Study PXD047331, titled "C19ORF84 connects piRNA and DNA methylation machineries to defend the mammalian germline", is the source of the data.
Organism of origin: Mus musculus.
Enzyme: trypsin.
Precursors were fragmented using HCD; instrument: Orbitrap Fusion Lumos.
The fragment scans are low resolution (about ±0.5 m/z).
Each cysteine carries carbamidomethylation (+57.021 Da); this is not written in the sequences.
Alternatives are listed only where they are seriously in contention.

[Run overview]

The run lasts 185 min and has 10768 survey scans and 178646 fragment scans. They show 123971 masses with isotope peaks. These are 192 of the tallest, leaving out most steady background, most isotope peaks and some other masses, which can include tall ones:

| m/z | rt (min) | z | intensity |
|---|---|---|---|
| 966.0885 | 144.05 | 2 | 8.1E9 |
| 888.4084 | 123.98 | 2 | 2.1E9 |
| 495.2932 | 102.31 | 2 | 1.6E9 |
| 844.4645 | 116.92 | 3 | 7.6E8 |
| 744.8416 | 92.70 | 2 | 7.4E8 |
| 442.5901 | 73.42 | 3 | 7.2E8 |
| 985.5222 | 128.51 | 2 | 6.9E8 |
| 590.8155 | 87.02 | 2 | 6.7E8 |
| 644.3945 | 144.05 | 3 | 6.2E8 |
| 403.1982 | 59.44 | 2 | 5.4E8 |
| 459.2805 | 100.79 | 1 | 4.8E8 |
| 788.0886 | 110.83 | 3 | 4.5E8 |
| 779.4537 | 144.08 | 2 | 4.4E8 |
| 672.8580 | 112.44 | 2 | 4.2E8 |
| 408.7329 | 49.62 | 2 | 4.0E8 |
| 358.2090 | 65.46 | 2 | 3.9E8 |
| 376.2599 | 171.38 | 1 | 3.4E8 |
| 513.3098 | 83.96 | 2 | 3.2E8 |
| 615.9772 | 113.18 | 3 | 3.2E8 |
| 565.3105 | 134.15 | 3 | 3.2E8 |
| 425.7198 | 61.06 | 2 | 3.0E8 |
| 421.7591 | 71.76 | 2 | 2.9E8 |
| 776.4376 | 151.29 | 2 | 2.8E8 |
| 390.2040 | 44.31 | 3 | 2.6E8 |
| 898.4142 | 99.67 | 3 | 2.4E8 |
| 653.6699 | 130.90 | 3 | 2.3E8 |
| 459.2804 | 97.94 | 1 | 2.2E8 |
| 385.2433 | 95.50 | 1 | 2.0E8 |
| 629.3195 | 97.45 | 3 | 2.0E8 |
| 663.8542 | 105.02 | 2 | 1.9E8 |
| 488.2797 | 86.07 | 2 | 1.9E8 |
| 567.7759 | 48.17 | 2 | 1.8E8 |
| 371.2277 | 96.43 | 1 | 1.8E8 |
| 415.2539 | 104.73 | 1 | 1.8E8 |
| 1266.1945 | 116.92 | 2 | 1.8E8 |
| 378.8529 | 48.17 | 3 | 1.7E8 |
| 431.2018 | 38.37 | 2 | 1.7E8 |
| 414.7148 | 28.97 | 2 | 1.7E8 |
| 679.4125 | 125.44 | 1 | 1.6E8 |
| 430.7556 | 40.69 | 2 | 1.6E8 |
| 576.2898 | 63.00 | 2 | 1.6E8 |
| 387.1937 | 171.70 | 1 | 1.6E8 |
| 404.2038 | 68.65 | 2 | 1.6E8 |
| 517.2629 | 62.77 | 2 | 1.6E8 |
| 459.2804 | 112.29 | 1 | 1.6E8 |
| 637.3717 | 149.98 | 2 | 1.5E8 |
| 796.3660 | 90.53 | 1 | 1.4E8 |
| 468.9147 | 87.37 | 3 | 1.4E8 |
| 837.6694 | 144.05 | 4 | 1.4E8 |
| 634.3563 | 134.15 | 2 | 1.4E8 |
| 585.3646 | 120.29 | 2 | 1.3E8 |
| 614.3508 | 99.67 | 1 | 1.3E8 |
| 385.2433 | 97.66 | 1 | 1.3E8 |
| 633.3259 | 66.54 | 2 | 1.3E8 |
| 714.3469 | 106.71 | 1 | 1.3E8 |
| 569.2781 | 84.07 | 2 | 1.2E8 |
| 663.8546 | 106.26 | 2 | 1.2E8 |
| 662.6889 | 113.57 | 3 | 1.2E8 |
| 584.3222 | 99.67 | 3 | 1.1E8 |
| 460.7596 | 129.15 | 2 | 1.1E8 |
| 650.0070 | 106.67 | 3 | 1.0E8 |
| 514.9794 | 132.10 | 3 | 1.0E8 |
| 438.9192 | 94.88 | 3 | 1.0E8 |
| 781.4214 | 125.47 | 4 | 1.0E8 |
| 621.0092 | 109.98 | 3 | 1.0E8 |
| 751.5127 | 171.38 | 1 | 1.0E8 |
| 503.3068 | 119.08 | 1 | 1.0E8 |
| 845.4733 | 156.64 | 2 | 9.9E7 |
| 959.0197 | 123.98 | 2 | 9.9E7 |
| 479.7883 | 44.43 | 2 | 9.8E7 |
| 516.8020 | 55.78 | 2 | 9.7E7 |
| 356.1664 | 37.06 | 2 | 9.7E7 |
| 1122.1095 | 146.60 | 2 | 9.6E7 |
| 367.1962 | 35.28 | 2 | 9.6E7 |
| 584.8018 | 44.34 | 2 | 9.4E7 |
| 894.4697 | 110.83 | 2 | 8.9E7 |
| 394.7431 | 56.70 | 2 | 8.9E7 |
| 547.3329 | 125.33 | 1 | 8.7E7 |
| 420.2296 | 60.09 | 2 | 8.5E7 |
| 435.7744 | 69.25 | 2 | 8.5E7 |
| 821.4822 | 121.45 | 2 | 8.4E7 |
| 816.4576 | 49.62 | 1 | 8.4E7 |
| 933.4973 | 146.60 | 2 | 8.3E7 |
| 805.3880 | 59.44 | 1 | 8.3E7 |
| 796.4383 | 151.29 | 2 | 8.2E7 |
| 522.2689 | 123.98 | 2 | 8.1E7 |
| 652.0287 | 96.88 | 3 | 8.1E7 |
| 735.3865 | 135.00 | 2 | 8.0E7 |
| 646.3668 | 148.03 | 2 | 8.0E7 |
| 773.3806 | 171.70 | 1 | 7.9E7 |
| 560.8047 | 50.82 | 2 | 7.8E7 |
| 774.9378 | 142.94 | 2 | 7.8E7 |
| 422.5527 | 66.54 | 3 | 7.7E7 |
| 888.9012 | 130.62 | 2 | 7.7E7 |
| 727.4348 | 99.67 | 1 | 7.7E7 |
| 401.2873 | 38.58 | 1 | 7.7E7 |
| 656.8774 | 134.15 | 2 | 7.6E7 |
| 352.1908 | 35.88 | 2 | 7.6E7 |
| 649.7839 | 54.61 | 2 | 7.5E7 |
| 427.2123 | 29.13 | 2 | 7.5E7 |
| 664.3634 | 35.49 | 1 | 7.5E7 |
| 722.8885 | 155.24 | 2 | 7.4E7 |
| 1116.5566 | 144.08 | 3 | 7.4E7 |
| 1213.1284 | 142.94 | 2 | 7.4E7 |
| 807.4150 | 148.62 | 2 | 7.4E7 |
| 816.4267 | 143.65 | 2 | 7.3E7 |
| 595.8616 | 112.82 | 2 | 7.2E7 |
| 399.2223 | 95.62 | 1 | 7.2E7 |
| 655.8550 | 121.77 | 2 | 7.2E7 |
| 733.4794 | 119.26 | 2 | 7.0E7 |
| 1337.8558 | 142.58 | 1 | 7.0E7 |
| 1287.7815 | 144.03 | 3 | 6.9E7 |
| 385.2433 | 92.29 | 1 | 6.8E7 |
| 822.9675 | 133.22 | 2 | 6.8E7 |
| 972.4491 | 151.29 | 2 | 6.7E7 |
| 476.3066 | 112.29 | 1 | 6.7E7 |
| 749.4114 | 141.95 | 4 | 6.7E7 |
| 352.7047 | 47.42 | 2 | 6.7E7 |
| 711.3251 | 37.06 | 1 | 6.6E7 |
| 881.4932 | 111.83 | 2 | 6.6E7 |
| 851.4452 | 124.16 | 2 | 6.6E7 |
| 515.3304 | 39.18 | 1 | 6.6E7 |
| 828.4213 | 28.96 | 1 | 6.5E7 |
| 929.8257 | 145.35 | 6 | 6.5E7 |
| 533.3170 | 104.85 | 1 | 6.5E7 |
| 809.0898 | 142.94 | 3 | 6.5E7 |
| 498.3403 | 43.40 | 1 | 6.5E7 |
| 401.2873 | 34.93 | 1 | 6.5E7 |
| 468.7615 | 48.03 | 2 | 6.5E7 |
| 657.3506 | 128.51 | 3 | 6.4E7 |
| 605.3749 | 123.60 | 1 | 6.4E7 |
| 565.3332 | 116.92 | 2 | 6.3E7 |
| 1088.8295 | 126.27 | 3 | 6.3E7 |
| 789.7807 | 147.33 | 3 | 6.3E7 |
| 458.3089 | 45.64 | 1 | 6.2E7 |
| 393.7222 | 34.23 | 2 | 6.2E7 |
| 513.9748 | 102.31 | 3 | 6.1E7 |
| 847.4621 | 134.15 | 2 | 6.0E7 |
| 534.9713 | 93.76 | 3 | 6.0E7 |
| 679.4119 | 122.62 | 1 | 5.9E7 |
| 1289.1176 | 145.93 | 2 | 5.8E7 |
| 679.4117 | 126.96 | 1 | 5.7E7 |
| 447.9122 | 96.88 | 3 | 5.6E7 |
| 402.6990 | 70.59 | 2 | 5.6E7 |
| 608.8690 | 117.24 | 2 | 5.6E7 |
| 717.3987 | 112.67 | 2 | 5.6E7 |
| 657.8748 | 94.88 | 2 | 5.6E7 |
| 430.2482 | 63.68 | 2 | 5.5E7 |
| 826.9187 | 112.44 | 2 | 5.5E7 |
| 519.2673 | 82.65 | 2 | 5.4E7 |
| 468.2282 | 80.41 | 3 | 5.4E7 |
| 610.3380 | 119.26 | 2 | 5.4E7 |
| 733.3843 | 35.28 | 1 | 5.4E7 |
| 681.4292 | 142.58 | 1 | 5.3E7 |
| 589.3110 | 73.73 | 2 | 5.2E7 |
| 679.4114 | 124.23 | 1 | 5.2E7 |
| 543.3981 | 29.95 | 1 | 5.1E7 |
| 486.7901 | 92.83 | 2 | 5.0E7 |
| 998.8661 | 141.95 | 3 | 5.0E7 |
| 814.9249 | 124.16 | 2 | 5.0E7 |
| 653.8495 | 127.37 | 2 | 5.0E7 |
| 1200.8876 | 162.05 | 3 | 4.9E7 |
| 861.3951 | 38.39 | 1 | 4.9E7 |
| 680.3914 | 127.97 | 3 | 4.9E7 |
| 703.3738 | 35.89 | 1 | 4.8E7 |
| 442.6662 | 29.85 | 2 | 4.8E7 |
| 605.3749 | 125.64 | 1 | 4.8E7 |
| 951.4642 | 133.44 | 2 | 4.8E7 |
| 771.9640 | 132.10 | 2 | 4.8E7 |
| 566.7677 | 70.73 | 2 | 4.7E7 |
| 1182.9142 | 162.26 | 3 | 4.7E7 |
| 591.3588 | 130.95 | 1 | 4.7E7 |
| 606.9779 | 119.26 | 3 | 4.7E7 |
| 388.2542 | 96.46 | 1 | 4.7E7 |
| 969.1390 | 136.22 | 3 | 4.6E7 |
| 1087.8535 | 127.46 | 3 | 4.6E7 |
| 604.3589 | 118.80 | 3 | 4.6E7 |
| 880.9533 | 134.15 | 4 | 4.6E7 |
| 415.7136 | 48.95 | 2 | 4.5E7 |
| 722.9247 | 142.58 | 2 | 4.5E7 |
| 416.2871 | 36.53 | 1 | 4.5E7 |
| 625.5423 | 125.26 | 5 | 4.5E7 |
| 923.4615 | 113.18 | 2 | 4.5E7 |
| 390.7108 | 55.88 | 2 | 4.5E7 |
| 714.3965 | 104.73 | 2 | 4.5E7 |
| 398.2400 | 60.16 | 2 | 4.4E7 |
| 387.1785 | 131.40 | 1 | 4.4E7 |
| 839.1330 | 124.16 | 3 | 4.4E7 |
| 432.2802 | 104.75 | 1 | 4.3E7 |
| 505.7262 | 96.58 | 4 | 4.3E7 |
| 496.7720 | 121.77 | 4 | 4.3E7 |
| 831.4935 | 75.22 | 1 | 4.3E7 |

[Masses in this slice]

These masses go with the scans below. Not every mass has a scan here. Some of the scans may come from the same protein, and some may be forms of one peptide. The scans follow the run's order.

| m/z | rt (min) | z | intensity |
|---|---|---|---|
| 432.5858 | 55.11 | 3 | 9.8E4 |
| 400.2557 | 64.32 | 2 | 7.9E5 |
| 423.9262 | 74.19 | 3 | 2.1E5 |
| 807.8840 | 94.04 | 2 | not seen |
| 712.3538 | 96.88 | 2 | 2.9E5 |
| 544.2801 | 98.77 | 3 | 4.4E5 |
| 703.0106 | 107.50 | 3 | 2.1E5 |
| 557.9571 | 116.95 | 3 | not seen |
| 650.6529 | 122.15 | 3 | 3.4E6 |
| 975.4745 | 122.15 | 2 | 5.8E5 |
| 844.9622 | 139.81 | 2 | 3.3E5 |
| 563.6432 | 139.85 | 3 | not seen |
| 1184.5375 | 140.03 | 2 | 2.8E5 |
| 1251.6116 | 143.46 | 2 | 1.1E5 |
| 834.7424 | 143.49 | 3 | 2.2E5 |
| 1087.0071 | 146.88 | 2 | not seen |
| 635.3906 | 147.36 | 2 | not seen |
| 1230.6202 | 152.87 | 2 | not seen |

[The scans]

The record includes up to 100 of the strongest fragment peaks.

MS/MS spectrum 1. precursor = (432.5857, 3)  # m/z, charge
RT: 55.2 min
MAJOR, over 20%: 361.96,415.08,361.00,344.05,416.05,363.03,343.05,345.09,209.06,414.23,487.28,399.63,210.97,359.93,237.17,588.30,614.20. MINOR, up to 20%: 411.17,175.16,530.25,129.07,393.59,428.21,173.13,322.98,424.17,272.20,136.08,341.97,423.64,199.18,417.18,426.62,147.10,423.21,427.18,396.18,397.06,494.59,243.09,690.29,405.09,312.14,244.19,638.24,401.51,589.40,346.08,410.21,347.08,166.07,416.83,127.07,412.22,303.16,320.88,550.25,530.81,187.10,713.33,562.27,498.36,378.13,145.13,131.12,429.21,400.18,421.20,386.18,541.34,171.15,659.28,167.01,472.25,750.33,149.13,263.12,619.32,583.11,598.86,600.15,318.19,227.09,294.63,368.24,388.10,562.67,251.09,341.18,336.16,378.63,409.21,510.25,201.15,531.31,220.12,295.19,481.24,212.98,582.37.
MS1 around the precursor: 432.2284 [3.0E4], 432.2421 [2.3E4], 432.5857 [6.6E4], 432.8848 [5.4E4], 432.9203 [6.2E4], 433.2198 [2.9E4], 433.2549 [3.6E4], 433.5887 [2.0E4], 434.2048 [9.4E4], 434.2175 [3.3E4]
Fragment annotation: 147.10 (y1 +K), 303.16 (y2 +R), 487.28 (y4 +AL), 588.30 (y5 +T), 294.63 (y5^2+), 659.28 (y6 +A), 409.21 (y8^2+ +AS), 530.25 (y10^2+ +LE), 598.86 (y11^2+ +H), 237.17 (b2 +VH), 550.25 (b5 +LEA), 589.40 (y5 13C)
Top candidate: VHLEASATALRK (99%)

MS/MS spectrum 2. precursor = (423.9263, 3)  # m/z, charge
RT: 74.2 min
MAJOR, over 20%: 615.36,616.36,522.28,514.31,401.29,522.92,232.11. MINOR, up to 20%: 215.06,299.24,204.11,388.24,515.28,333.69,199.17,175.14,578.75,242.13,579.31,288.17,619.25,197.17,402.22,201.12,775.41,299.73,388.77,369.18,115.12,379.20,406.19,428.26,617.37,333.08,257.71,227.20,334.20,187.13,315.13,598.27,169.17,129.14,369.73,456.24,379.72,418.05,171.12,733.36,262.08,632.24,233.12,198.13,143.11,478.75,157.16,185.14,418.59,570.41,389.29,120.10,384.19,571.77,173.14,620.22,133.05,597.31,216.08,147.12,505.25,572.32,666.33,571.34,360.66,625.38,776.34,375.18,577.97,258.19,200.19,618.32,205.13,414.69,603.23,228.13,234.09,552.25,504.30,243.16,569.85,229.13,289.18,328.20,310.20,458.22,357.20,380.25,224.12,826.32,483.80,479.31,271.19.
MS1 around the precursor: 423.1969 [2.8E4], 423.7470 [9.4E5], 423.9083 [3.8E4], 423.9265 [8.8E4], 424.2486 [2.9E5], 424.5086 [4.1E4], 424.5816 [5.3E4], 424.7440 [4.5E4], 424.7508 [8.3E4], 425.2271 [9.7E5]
Fragment annotation: 175.14 (y1 +R), 288.17 (y2 +L), 401.29 (y3 +L), 201.12 (y3^2+), 514.31 (y4 +I), 215.06 (b2 +TL), 197.17 (b2-18), 187.13 (a2), 402.22 (y3 13C), 515.28 (y4 13C)
Top candidate: TLLYGHAILLR (40%); else SLLQAWGLILR (20%); else anything else (40%)

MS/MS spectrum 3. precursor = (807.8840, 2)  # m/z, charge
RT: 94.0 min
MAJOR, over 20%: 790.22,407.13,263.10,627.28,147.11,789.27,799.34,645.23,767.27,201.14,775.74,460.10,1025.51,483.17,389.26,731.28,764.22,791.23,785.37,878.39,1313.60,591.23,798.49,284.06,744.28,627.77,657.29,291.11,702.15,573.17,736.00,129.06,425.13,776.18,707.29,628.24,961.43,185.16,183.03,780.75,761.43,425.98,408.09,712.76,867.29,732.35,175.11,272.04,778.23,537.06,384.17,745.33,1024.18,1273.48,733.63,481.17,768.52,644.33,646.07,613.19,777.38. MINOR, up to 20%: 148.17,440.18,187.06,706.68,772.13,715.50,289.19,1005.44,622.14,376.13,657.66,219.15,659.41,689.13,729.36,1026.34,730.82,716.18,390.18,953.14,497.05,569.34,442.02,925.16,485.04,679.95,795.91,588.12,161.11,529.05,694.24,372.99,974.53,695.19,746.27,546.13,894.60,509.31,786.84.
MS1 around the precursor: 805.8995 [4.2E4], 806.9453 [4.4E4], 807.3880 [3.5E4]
Fragment annotation: 147.11 (y1 +K), 389.26 (y3 +NQ), 460.10 (y4 +A), 644.33 (y6 +AL), 731.28 (y7 +S), 878.39 (y8 +F), 1025.51 (y9 +M[+15.9949]), 1313.60 (y11 +CQ), 657.29 (y11^2+), 129.06 (y1-18), 185.16 (b2-18), 284.06 (b3-18), 867.29 (b7-17), 175.11 (a2), 573.17 (b5-17 or y5), 798.49 (precursor-18^2+), 1026.34 (y9 13C)
Top candidate: TTVCQM[+15.9949]FSALANQK (99%)

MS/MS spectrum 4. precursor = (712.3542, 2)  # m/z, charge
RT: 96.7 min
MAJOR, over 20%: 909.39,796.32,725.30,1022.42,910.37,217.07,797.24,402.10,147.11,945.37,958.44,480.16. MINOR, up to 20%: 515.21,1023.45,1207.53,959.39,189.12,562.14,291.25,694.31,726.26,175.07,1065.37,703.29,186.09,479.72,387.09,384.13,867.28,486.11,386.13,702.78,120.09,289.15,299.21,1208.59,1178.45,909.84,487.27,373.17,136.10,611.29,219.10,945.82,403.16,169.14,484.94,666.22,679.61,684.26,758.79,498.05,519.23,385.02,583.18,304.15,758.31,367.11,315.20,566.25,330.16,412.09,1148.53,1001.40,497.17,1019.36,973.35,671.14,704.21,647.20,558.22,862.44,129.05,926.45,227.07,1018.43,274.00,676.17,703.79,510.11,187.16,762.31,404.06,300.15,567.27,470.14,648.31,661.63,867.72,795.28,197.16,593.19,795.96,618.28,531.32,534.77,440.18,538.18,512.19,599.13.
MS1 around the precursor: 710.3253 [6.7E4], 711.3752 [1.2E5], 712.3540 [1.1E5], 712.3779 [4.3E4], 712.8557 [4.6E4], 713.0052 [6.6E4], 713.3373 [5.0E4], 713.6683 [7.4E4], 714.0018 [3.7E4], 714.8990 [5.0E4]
Fragment annotation: 175.07 (y1 +R), 289.15 (y2 +N), 562.14 (y4 +CL), 725.30 (y5 +Y), 796.32 (y6 +A), 909.39 (y7 +L), 1207.53 (y10 +GQI), 217.07 (b2 +SE), 274.00 (b3 +G), 515.21 (b5 +QI), 862.44 (b8 +LAY), 384.13 (b4-18), 497.17 (b5-18), 611.29 (b6-17), 189.12 (a2), 402.10 (b4 or y3), 1022.42 (y8 or b9), 703.29 (precursor-18^2+), 136.10 (imm(Y)), 726.26 (y5 13C), 797.24 (y6 13C), 1208.59 (y10 13C)
Top candidate: SEGQILAYCLNR (99%)

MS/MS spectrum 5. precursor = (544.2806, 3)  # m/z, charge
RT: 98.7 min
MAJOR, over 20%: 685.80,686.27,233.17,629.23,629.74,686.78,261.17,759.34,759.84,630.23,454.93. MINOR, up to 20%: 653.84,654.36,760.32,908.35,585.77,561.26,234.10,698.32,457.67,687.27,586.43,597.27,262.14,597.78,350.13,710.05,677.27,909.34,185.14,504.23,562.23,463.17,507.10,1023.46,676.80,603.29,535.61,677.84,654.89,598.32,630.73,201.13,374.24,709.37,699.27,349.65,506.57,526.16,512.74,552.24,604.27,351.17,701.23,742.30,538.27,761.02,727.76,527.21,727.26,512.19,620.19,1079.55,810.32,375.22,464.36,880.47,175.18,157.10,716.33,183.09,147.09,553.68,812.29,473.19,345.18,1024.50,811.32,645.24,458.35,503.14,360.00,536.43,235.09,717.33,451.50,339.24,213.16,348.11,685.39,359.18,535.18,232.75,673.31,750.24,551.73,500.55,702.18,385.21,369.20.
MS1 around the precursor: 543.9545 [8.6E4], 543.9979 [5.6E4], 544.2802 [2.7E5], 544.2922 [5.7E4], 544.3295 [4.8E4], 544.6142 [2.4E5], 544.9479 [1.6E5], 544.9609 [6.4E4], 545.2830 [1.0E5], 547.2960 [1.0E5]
Fragment annotation: 175.18 (y1 +R), 262.14 (y2 +S), 504.23 (y4 +EI), 561.26 (y5 +G), 698.32 (y6 +H), 908.35 (y8 +PI), 454.93 (y8^2+), 1023.46 (y9 +D), 512.19 (y9^2+), 585.77 (y10^2+ +M[+15.9949]), 629.74 (y11^2+ +S), 686.27 (y12^2+ +L), 457.67 (y12^3+), 759.34 (y13^2+ +F), 261.17 (b2 +LF), 374.24 (b3 +L), 157.10 (y1-18), 233.17 (a2), 562.23 (y5 13C), 699.27 (y6 13C), 909.34 (y8 13C), 1024.50 (y9 13C)
Top candidate: LFLSM[+15.9949]DPIHGEISR (99%)

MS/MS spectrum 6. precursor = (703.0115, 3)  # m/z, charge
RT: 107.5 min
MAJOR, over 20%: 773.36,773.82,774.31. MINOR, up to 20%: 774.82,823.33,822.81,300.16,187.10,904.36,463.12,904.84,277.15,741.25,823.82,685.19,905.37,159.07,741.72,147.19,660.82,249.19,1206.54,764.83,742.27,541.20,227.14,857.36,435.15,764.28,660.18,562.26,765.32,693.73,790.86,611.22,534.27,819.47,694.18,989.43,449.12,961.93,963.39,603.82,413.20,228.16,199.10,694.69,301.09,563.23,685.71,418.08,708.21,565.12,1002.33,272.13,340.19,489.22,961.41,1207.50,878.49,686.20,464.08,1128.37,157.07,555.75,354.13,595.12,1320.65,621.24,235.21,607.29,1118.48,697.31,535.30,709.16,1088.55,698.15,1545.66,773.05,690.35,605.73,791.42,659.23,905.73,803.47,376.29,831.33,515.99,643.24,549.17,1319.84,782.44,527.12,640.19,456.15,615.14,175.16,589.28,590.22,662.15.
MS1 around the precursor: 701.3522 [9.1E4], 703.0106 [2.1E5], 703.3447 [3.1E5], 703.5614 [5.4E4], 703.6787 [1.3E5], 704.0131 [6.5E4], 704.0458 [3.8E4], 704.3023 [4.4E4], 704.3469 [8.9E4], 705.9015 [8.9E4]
Fragment annotation: 147.19 (y1 +K), 413.20 (y3 +HE), 541.20 (y4 +Q), 640.19 (y5 +V), 1206.54 (y10), 603.82 (y10^2+), 1545.66 (y13 +PEL), 773.36 (y13^2+), 823.33 (y14^2+ +V), 904.36 (y15^2+ +Y), 187.10 (b2 +GE), 300.16 (b3 +I), 463.12 (b4 +Y), 562.26 (b5 +V), 659.23 (b6 +P), 159.07 (a2), 272.13 (a3), 464.08 (b4 13C), 1207.50 (y10 13C)
Top candidate: GEIYVPELGM[+15.9949]SFQVQHEK (99%)

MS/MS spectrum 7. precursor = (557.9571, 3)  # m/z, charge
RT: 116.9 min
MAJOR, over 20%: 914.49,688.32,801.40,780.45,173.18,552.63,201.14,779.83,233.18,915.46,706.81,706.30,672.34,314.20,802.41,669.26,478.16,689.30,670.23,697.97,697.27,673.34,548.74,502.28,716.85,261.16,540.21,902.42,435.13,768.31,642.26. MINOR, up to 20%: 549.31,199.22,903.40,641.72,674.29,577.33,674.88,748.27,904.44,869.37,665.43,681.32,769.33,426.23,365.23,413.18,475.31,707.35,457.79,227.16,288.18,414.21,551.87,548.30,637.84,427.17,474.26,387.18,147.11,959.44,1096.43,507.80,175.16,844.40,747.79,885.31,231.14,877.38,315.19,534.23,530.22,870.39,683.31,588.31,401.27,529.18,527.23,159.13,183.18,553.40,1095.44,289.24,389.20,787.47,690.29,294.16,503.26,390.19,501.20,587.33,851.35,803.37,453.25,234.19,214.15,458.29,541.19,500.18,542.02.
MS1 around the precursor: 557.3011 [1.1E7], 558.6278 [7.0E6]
Fragment annotation: 147.11 (y1 +K), 294.16 (y2 +M[+15.9949]), 365.23 (y3 +A), 183.18 (y3^2+), 478.16 (y4 +L), 577.33 (y5 +V), 787.47 (y7 +PL), 844.40 (y8 +G), 959.44 (y9 +D), 1096.43 (y10 +H), 641.72 (y11^2+ +W), 706.81 (y12^2+ +E), 779.83 (y13^2+ +F), 261.16 (b2 +LF), 885.31 (b7), 1095.44 (b9 +PL), 672.34 (y6-18), 233.18 (a2), 548.30 (b9^2+ or a4), 159.13 (imm(W)), 673.34 (y6-18 13C)
Top candidate: LFEWHDGPLVLAM[+15.9949]K (99%)

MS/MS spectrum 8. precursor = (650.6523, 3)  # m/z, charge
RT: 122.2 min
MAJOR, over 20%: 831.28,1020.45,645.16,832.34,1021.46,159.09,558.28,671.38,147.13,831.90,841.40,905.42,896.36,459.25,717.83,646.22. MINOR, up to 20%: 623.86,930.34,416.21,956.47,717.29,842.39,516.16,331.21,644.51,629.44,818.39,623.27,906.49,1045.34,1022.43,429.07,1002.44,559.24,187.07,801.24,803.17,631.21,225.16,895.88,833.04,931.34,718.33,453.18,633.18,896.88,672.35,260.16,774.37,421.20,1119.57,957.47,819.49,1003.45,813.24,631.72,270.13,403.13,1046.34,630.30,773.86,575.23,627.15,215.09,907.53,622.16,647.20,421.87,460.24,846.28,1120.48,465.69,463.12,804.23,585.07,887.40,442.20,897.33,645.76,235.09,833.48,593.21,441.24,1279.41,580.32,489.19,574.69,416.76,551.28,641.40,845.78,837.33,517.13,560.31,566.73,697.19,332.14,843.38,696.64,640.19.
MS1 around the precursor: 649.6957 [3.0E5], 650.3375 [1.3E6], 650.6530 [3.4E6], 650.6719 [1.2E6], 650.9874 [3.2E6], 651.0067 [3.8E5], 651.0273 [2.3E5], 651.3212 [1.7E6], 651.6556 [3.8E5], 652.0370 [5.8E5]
Fragment annotation: 147.13 (y1 +K), 260.16 (y2 +L), 331.21 (y3 +A), 459.25 (y4 +Q), 558.28 (y5 +V), 671.38 (y6 +L), 818.39 (y7 +M[+15.9949]), 905.42 (y8 +S), 453.18 (y8^2+), 1020.45 (y9 +D), 1119.57 (y10 +V), 717.83 (y12^2+ +EW), 225.16 (b2 +SH), 516.16 (b5 +GSF), 645.16 (b6 +E), 831.28 (b7 +W), 416.21 (b7^2+), 930.34 (b8 +V), 465.69 (b8^2+), 1045.34 (b9 +D), 566.73 (b10^2+ +S), 1279.41 (b11 +M[+15.9949]), 640.19 (b11^2+), 696.64 (b12^2+ +L), 845.78 (b15^2+ +VQA), 441.24 (y4-18), 442.20 (y4-17), 887.40 (y8-18), 1002.44 (y9-18), 551.28 (y10-18^2+), 627.15 (b6-18), 813.24 (b7-18), 631.21 (b11-18^2+), 159.09 (imm(W)), 460.24 (y4 13C), 517.13 (b5 13C), 559.24 (y5 13C), 672.35 (y6 13C), 819.49 (y7 13C), 906.49 (y8 13C), 931.34 (b8 13C), 1003.45 (y9-18 13C), 1021.46 (y9 13C), 1046.34 (b9 13C), 1120.48 (y10 13C)
Top candidate: SHGSFEWVDSM[+15.9949]LVQALK (99%)

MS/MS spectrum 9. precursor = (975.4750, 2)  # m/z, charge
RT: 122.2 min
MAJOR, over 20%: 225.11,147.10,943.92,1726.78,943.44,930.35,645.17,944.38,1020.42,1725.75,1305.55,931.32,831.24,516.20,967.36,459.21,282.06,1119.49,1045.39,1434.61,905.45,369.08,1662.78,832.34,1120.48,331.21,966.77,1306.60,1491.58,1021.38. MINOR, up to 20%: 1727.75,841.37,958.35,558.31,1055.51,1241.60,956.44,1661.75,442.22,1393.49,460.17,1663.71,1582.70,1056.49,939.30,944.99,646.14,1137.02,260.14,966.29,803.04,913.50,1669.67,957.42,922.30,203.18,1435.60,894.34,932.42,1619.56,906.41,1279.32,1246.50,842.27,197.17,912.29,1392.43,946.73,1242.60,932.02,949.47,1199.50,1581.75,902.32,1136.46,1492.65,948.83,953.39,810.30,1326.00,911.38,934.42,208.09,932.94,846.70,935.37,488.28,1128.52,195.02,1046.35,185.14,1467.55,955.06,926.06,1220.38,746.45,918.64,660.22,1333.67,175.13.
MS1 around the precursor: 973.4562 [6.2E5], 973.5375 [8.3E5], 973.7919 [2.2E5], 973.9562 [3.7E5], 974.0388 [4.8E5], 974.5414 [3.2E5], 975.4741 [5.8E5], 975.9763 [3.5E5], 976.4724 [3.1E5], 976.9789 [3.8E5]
Same neutral mass as scan 8, at another charge and at about the same time. Shared peaks include scan 8's y1, y2, y3, y4, y5, y8, y9 and y10.
Fragment annotation: 147.10 (y1 +K), 260.14 (y2 +L), 331.21 (y3 +A), 459.21 (y4 +Q), 558.31 (y5 +V), 905.45 (y8 +SM[+15.9949]L), 1020.42 (y9 +D), 1119.49 (y10 +V), 1305.55 (y11 +W), 1434.61 (y12 +E), 1581.75 (y13 +F), 1725.75 (y15 +GS), 932.02 (y16^2+ +H), 225.11 (b2 +SH), 282.06 (b3 +G), 369.08 (b4 +S), 516.20 (b5 +F), 645.17 (b6 +E), 831.24 (b7 +W), 930.35 (b8 +V), 1045.39 (b9 +D), 1279.32 (b11 +SM[+15.9949]), 1392.43 (b12 +L), 1491.58 (b13 +V), 1619.56 (b14 +Q), 442.22 (y4-17), 912.29 (b8-18), 902.32 (a8 or b16^2+), 966.29 (precursor-18^2+), 646.14 (b6 13C), 906.41 (y8 13C), 931.32 (b8 13C), 1021.38 (y9 13C), 1046.35 (b9 13C), 1120.48 (y10 13C), 1306.60 (y11 13C), 1435.60 (y12 13C), 1492.65 (b13 13C)
Top candidate: SHGSFEWVDSM[+15.9949]LVQALK (99%)

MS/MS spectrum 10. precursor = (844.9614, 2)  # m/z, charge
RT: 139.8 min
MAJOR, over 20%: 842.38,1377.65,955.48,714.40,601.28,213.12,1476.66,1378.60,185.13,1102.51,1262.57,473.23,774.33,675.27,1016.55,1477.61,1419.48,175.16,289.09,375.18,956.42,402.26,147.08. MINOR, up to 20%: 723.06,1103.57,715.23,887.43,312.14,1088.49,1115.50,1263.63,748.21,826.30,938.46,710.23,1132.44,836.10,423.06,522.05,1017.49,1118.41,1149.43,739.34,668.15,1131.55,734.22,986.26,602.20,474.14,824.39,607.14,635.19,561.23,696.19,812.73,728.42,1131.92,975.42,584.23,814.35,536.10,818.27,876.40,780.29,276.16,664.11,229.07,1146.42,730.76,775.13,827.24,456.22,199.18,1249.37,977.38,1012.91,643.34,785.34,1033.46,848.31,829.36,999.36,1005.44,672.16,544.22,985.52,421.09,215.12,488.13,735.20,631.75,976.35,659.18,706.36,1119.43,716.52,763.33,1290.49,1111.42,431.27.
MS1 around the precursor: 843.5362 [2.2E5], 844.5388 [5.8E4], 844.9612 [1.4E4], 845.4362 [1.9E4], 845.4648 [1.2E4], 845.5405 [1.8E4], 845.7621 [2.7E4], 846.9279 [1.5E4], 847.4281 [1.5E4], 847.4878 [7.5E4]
Fragment annotation: 175.16 (y1 +R), 289.09 (y2 +N), 402.26 (y3 +L), 473.23 (y4 +A), 601.28 (y5 +Q), 714.40 (y6 +L), 842.38 (y7 +Q), 955.48 (y8 +L), 1102.51 (y9 +F), 1262.57 (y10 +C), 631.75 (y10^2+), 1377.65 (y11 +D), 1476.66 (y12 +V), 213.12 (b2 +LV), 312.14 (b3 +V), 734.22 (b6 +DCF), 975.42 (b8 +LQ), 1088.49 (b9 +L), 456.22 (y4-17), 584.23 (y5-17), 938.46 (y8-17), 829.36 (b7-18), 185.13 (a2), 706.36 (a6), 836.10 (precursor-18^2+), 474.14 (y4 13C), 602.20 (y5 13C), 715.23 (y6 13C), 956.42 (y8 13C), 976.35 (b8 13C), 1103.57 (y9 13C), 1263.63 (y10 13C), 1378.60 (y11 13C), 1477.61 (y12 13C)
Top candidate: LVVDCFLQLQALNR (99%)

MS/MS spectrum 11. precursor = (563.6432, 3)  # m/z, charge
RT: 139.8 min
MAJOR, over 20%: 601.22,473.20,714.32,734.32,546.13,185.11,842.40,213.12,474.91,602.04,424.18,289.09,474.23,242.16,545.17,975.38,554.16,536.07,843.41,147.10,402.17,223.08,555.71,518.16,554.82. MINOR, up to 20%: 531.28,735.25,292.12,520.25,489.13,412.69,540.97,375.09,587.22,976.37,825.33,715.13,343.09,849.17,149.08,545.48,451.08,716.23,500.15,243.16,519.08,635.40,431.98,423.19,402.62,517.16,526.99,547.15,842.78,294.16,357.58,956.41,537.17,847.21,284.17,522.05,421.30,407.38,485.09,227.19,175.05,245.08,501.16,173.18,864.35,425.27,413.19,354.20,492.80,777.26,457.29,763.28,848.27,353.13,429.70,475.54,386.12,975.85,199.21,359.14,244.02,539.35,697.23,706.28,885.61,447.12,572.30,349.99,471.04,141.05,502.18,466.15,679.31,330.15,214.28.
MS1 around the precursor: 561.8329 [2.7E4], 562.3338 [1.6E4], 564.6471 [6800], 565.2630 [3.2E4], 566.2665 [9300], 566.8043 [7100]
Same neutral mass as scan 10, in a different charge state and at about the same time. Recurring here: that scan's b8, y1, y2, y3, y4, y5, y6 and y7.
Fragment annotation: 175.05 (y1 +R), 289.09 (y2 +N), 402.17 (y3 +L), 473.20 (y4 +A), 601.22 (y5 +Q), 714.32 (y6 +L), 842.40 (y7 +Q), 213.12 (b2 +LV), 587.22 (b5 +VDC), 734.32 (b6 +F), 424.18 (b7^2+ +L), 975.38 (b8 +Q), 185.11 (a2), 284.17 (a3), 474.23 (y4 13C), 602.04 (y5 13C), 715.13 (y6 13C), 735.25 (b6 13C)
Top candidate: LVVDCFLQLQALNR (99%)

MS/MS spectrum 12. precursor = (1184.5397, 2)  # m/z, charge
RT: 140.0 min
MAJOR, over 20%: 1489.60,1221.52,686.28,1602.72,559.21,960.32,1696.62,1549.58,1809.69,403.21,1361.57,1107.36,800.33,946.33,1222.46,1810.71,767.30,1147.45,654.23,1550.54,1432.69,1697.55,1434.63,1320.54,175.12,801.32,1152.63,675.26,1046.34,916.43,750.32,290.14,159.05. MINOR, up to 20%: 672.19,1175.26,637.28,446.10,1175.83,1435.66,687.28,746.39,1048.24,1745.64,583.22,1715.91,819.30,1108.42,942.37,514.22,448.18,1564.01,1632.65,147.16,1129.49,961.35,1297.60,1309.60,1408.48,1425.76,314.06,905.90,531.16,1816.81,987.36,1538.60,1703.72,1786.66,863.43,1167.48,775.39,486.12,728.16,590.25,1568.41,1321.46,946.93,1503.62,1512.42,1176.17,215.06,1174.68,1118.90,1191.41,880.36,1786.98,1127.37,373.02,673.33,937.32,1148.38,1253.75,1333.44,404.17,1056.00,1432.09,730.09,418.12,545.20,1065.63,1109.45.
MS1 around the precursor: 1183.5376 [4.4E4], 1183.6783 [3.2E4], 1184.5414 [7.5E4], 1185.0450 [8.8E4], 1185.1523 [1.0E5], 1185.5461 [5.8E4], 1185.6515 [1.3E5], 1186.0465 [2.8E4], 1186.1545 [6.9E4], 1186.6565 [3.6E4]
Fragment annotation: 175.12 (y1 +R), 290.14 (y2 +D), 403.21 (y3 +L), 686.28 (y6 +PSV), 800.33 (y7 +N), 960.32 (y8 +C), 1107.36 (y9 +F), 1221.52 (y10 +N), 1320.54 (y11 +V), 1434.63 (y12 +N), 1549.58 (y13 +D), 775.39 (y13^2+), 1696.62 (y14 +M[+15.9949]), 1809.69 (y15 +L), 446.10 (b4), 559.21 (b5 +L), 672.19 (b6 +L), 819.30 (b7 +M[+15.9949]), 1048.24 (b9 +DN), 1147.45 (b10 +V), 1408.48 (b12 +NF), 1568.41 (b13 +C), 942.37 (y8-18), 654.23 (b6-18), 1129.49 (b10-18), 418.12 (a4), 531.16 (a5), 159.05 (imm(W)), 404.17 (y3 13C), 673.33 (b6 13C), 687.28 (y6 13C), 961.35 (y8 13C), 1108.42 (y9 13C), 1148.38 (b10 13C), 1222.46 (y10 13C), 1321.46 (y11 13C), 1435.66 (y12 13C), 1550.54 (y13 13C), 1697.55 (y14 13C), 1810.71 (y15 13C)
Top candidate: SGDWLLM[+15.9949]DNVNFCNPSVLDR (99%)

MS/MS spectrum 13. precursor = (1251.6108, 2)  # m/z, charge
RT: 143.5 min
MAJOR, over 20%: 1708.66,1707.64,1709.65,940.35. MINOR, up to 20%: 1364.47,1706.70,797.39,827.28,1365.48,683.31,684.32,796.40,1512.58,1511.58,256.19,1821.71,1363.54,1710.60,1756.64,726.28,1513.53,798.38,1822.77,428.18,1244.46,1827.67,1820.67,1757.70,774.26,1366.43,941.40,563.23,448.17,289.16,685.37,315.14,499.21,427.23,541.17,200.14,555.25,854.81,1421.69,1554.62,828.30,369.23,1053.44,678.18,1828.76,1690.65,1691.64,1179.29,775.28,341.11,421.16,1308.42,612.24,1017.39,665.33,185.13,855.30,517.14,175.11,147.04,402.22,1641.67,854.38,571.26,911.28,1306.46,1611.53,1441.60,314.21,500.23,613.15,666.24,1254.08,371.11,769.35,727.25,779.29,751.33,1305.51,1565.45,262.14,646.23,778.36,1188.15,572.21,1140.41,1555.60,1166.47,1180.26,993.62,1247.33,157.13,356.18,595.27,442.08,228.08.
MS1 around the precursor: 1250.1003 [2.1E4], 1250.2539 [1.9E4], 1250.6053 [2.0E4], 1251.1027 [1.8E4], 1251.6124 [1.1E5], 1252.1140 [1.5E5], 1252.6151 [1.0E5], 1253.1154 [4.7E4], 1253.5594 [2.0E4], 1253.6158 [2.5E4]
Fragment annotation: 175.11 (y1 +R), 289.16 (y2 +N), 402.22 (y3 +I), 517.14 (y4 +D), 646.23 (y5 +E), 774.26 (y6 +Q), 1017.39 (y8 +GW), 1306.46 (y10 +EC), 1363.54 (y11 +G), 1706.70 (y14 +PVF), 185.13 (b2 +AL), 256.19 (b3 +A), 369.23 (b4 +I), 555.25 (b6 +GE), 683.31 (b7 +Q), 796.40 (b8 +L), 499.21 (y4-18), 665.33 (b7-18), 778.36 (b8-18), 779.29 (b8-17), 228.08 (a3), 341.11 (a4)
Top candidate: ALAIGEQLPVFGECGWQEDINR (99%)

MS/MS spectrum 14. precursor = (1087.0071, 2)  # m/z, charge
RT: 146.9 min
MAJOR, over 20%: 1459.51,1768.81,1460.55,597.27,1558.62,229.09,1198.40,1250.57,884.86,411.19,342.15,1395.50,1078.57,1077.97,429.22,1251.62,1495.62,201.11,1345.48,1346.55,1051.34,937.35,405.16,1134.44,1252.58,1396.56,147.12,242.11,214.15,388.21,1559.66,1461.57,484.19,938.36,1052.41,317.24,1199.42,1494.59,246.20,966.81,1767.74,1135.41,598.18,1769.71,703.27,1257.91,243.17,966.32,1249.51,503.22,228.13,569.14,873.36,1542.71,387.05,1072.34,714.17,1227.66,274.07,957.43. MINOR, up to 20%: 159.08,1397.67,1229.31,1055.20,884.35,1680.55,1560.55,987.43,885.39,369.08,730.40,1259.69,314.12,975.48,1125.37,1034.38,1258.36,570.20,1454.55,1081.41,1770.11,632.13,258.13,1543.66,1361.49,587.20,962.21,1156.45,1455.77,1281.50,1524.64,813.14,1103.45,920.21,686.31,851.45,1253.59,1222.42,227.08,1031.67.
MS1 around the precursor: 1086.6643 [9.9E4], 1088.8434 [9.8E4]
Fragment annotation: 147.12 (y1 +K), 246.20 (y2 +V), 317.24 (y3 +A), 388.21 (y4 +A), 503.22 (y5 +D), 632.13 (y6 +E), 703.27 (y7 +A), 937.35 (y9 +SM[+15.9949]), 1051.34 (y10 +N), 1198.40 (y11 +M[+15.9949]), 1345.48 (y12 +F), 1459.51 (y13 +N), 730.40 (y13^2+), 1558.62 (y14 +V), 229.09 (b2 +DI), 342.15 (b3 +L), 429.22 (b4 +S), 714.17 (b6 +WV), 975.48 (b8 +NF), 228.13 (y2-18), 1034.38 (y10-17), 411.19 (b4-18), 597.27 (b5-18), 957.43 (b8-18), 1524.64 (b13-17), 1767.74 (b15-18), 201.11 (a2), 314.12 (a3), 587.20 (a5), 686.31 (a6 or y7-17), 1077.97 (precursor-18^2+), 159.08 (imm(W)), 598.18 (b5-18 13C), 1052.41 (y10 13C), 1199.42 (y11 13C), 1346.55 (y12 13C), 1460.55 (y13 13C), 1559.66 (y14 13C)
Top candidate: DILSWVNFM[+15.9949]NSM[+15.9949]AEDAAVK (90%)

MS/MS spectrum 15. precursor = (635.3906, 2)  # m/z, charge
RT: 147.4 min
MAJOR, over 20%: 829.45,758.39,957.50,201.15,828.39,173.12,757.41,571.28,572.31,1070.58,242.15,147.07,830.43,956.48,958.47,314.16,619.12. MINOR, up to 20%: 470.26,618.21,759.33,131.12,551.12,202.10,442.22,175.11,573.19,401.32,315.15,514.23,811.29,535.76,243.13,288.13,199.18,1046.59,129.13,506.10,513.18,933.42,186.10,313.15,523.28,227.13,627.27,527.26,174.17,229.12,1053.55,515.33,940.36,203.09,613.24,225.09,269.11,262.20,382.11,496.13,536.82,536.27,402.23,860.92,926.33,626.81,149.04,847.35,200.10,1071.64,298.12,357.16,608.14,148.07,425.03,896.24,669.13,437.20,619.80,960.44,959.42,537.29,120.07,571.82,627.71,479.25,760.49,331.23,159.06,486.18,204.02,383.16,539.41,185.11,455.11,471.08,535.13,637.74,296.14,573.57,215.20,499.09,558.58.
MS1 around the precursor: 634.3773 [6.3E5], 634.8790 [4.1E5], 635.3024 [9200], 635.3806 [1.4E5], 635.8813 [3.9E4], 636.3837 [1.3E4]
Fragment annotation: 175.11 (y1 +R), 288.13 (y2 +L), 401.32 (y3 +I), 514.23 (y4 +L), 571.28 (y5 +G), 757.41 (y6 +W), 828.39 (y7 +A), 956.48 (y8 +Q), 535.76 (y9^2+ +L), 201.15 (b2 +SL), 314.16 (b3 +L), 442.22 (b4 +Q), 513.18 (b5 +A), 296.14 (b3-18), 173.12 (a2), 159.06 (imm(W))
Top candidate: SLLQAWGLILR (99%)

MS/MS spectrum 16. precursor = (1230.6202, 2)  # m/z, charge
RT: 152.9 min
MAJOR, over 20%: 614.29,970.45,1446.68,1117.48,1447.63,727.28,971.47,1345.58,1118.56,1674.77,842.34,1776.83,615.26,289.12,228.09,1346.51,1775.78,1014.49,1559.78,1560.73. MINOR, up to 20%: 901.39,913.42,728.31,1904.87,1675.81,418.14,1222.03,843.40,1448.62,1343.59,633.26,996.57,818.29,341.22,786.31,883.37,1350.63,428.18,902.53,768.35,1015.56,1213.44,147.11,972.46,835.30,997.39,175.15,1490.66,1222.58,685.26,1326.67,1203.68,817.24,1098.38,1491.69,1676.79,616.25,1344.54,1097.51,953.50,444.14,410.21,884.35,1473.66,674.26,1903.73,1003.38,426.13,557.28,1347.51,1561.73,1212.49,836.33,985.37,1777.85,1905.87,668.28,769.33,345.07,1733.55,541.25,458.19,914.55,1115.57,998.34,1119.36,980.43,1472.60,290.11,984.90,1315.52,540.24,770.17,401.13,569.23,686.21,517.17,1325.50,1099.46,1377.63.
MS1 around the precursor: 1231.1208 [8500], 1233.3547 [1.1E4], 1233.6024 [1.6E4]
Fragment annotation: 175.15 (y1 +R), 289.12 (y3 +GG), 418.14 (y4 +E), 517.17 (y5 +V), 614.29 (y6 +P), 727.28 (y7 +L), 842.34 (y8 +D), 913.42 (y9 +A), 970.45 (y10 +G), 1117.48 (y11 +F), 1345.58 (y13 +DL), 1446.68 (y14 +T), 1559.78 (y15 +I), 1674.77 (y16 +D), 1775.78 (y17 +T), 228.09 (b2 +IN), 341.22 (b3 +L), 428.18 (b4 +S), 557.28 (b5 +E), 685.26 (b6 +Q), 786.31 (b7 +T), 901.39 (b8 +D), 1014.49 (b9 +I), 1115.57 (b10 +T), 1343.59 (b12 +DL), 1490.66 (b13 +F), 401.13 (y4-17), 953.50 (y10-17), 410.21 (b4-18), 540.24 (b5-17), 668.28 (b6-17), 768.35 (b7-18), 883.37 (b8-18), 996.57 (b9-18), 1097.51 (b10-18), 1098.38 (b10-17), 1212.49 (b11-18), 1213.44 (b11-17), 1326.67 (b12-17), 1472.60 (b13-18), 1473.66 (b13-17), 1222.58 (precursor-17^2+), 615.26 (y6 13C), 686.21 (b6 13C), 728.31 (y7 13C), 843.40 (y8 13C), 902.53 (b8 13C), 914.55 (y9 13C), 971.47 (y10 13C), 1015.56 (b9 13C), 1118.56 (y11 13C), 1344.54 (b12 13C), 1346.51 (y13 13C), 1447.63 (y14 13C), 1491.69 (b13 13C), 1560.73 (y15 13C), 1675.81 (y16 13C), 1776.83 (y17 13C)
Top candidate: INLSEQTDITDLFGADLPVEGGR (99%)

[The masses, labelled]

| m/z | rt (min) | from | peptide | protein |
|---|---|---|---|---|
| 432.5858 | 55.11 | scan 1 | VHLEASATALRK | Mdn1 |
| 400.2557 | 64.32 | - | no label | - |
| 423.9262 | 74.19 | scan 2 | TLLYGHAILLR (only a guess) | - |
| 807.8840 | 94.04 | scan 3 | TTVCQM[+15.9949]FSALANQK | Mdn1 |
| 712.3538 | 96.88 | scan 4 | SEGQILAYCLNR | Mdn1 |
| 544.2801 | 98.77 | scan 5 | LFLSM[+15.9949]DPIHGEISR | Mdn1 |
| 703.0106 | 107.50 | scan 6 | GEIYVPELGM[+15.9949]SFQVQHEK | Mdn1 |
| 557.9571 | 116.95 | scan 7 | LFEWHDGPLVLAM[+15.9949]K | Mdn1 |
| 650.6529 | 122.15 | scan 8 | SHGSFEWVDSM[+15.9949]LVQALK | Mdn1 |
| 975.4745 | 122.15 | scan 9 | SHGSFEWVDSM[+15.9949]LVQALK | Mdn1 |
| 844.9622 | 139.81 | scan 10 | LVVDCFLQLQALNR | Mdn1 |
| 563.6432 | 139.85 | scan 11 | LVVDCFLQLQALNR | Mdn1 |
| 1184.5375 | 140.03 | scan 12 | SGDWLLM[+15.9949]DNVNFCNPSVLDR | Mdn1 |
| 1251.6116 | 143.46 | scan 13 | ALAIGEQLPVFGECGWQEDINR | Mdn1 |
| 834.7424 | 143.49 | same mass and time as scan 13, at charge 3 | ALAIGEQLPVFGECGWQEDINR | Mdn1 |
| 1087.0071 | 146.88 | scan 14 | DILSWVNFM[+15.9949]NSM[+15.9949]AEDAAVK | Mdn1 |
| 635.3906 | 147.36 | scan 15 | SLLQAWGLILR | Mdn1 |
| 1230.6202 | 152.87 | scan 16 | INLSEQTDITDLFGADLPVEGGR | Mdn1 |

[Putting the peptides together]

- Scans 1, 3, 4, 5, 6, 7, 8, 9, 10, 11, 12, 13, 14, 15 and 16: 13 peptides of Midasin (Mdn1, A2ANY6). These scans cover residues 1393-1406, 1442-1455, 1599-1617, 1772-1794, 1839-1856, 2213-2249, 2283-2296, 2451-2462, 2550-2561, 2807-2842 and 2855-2865 of its 5589 residues.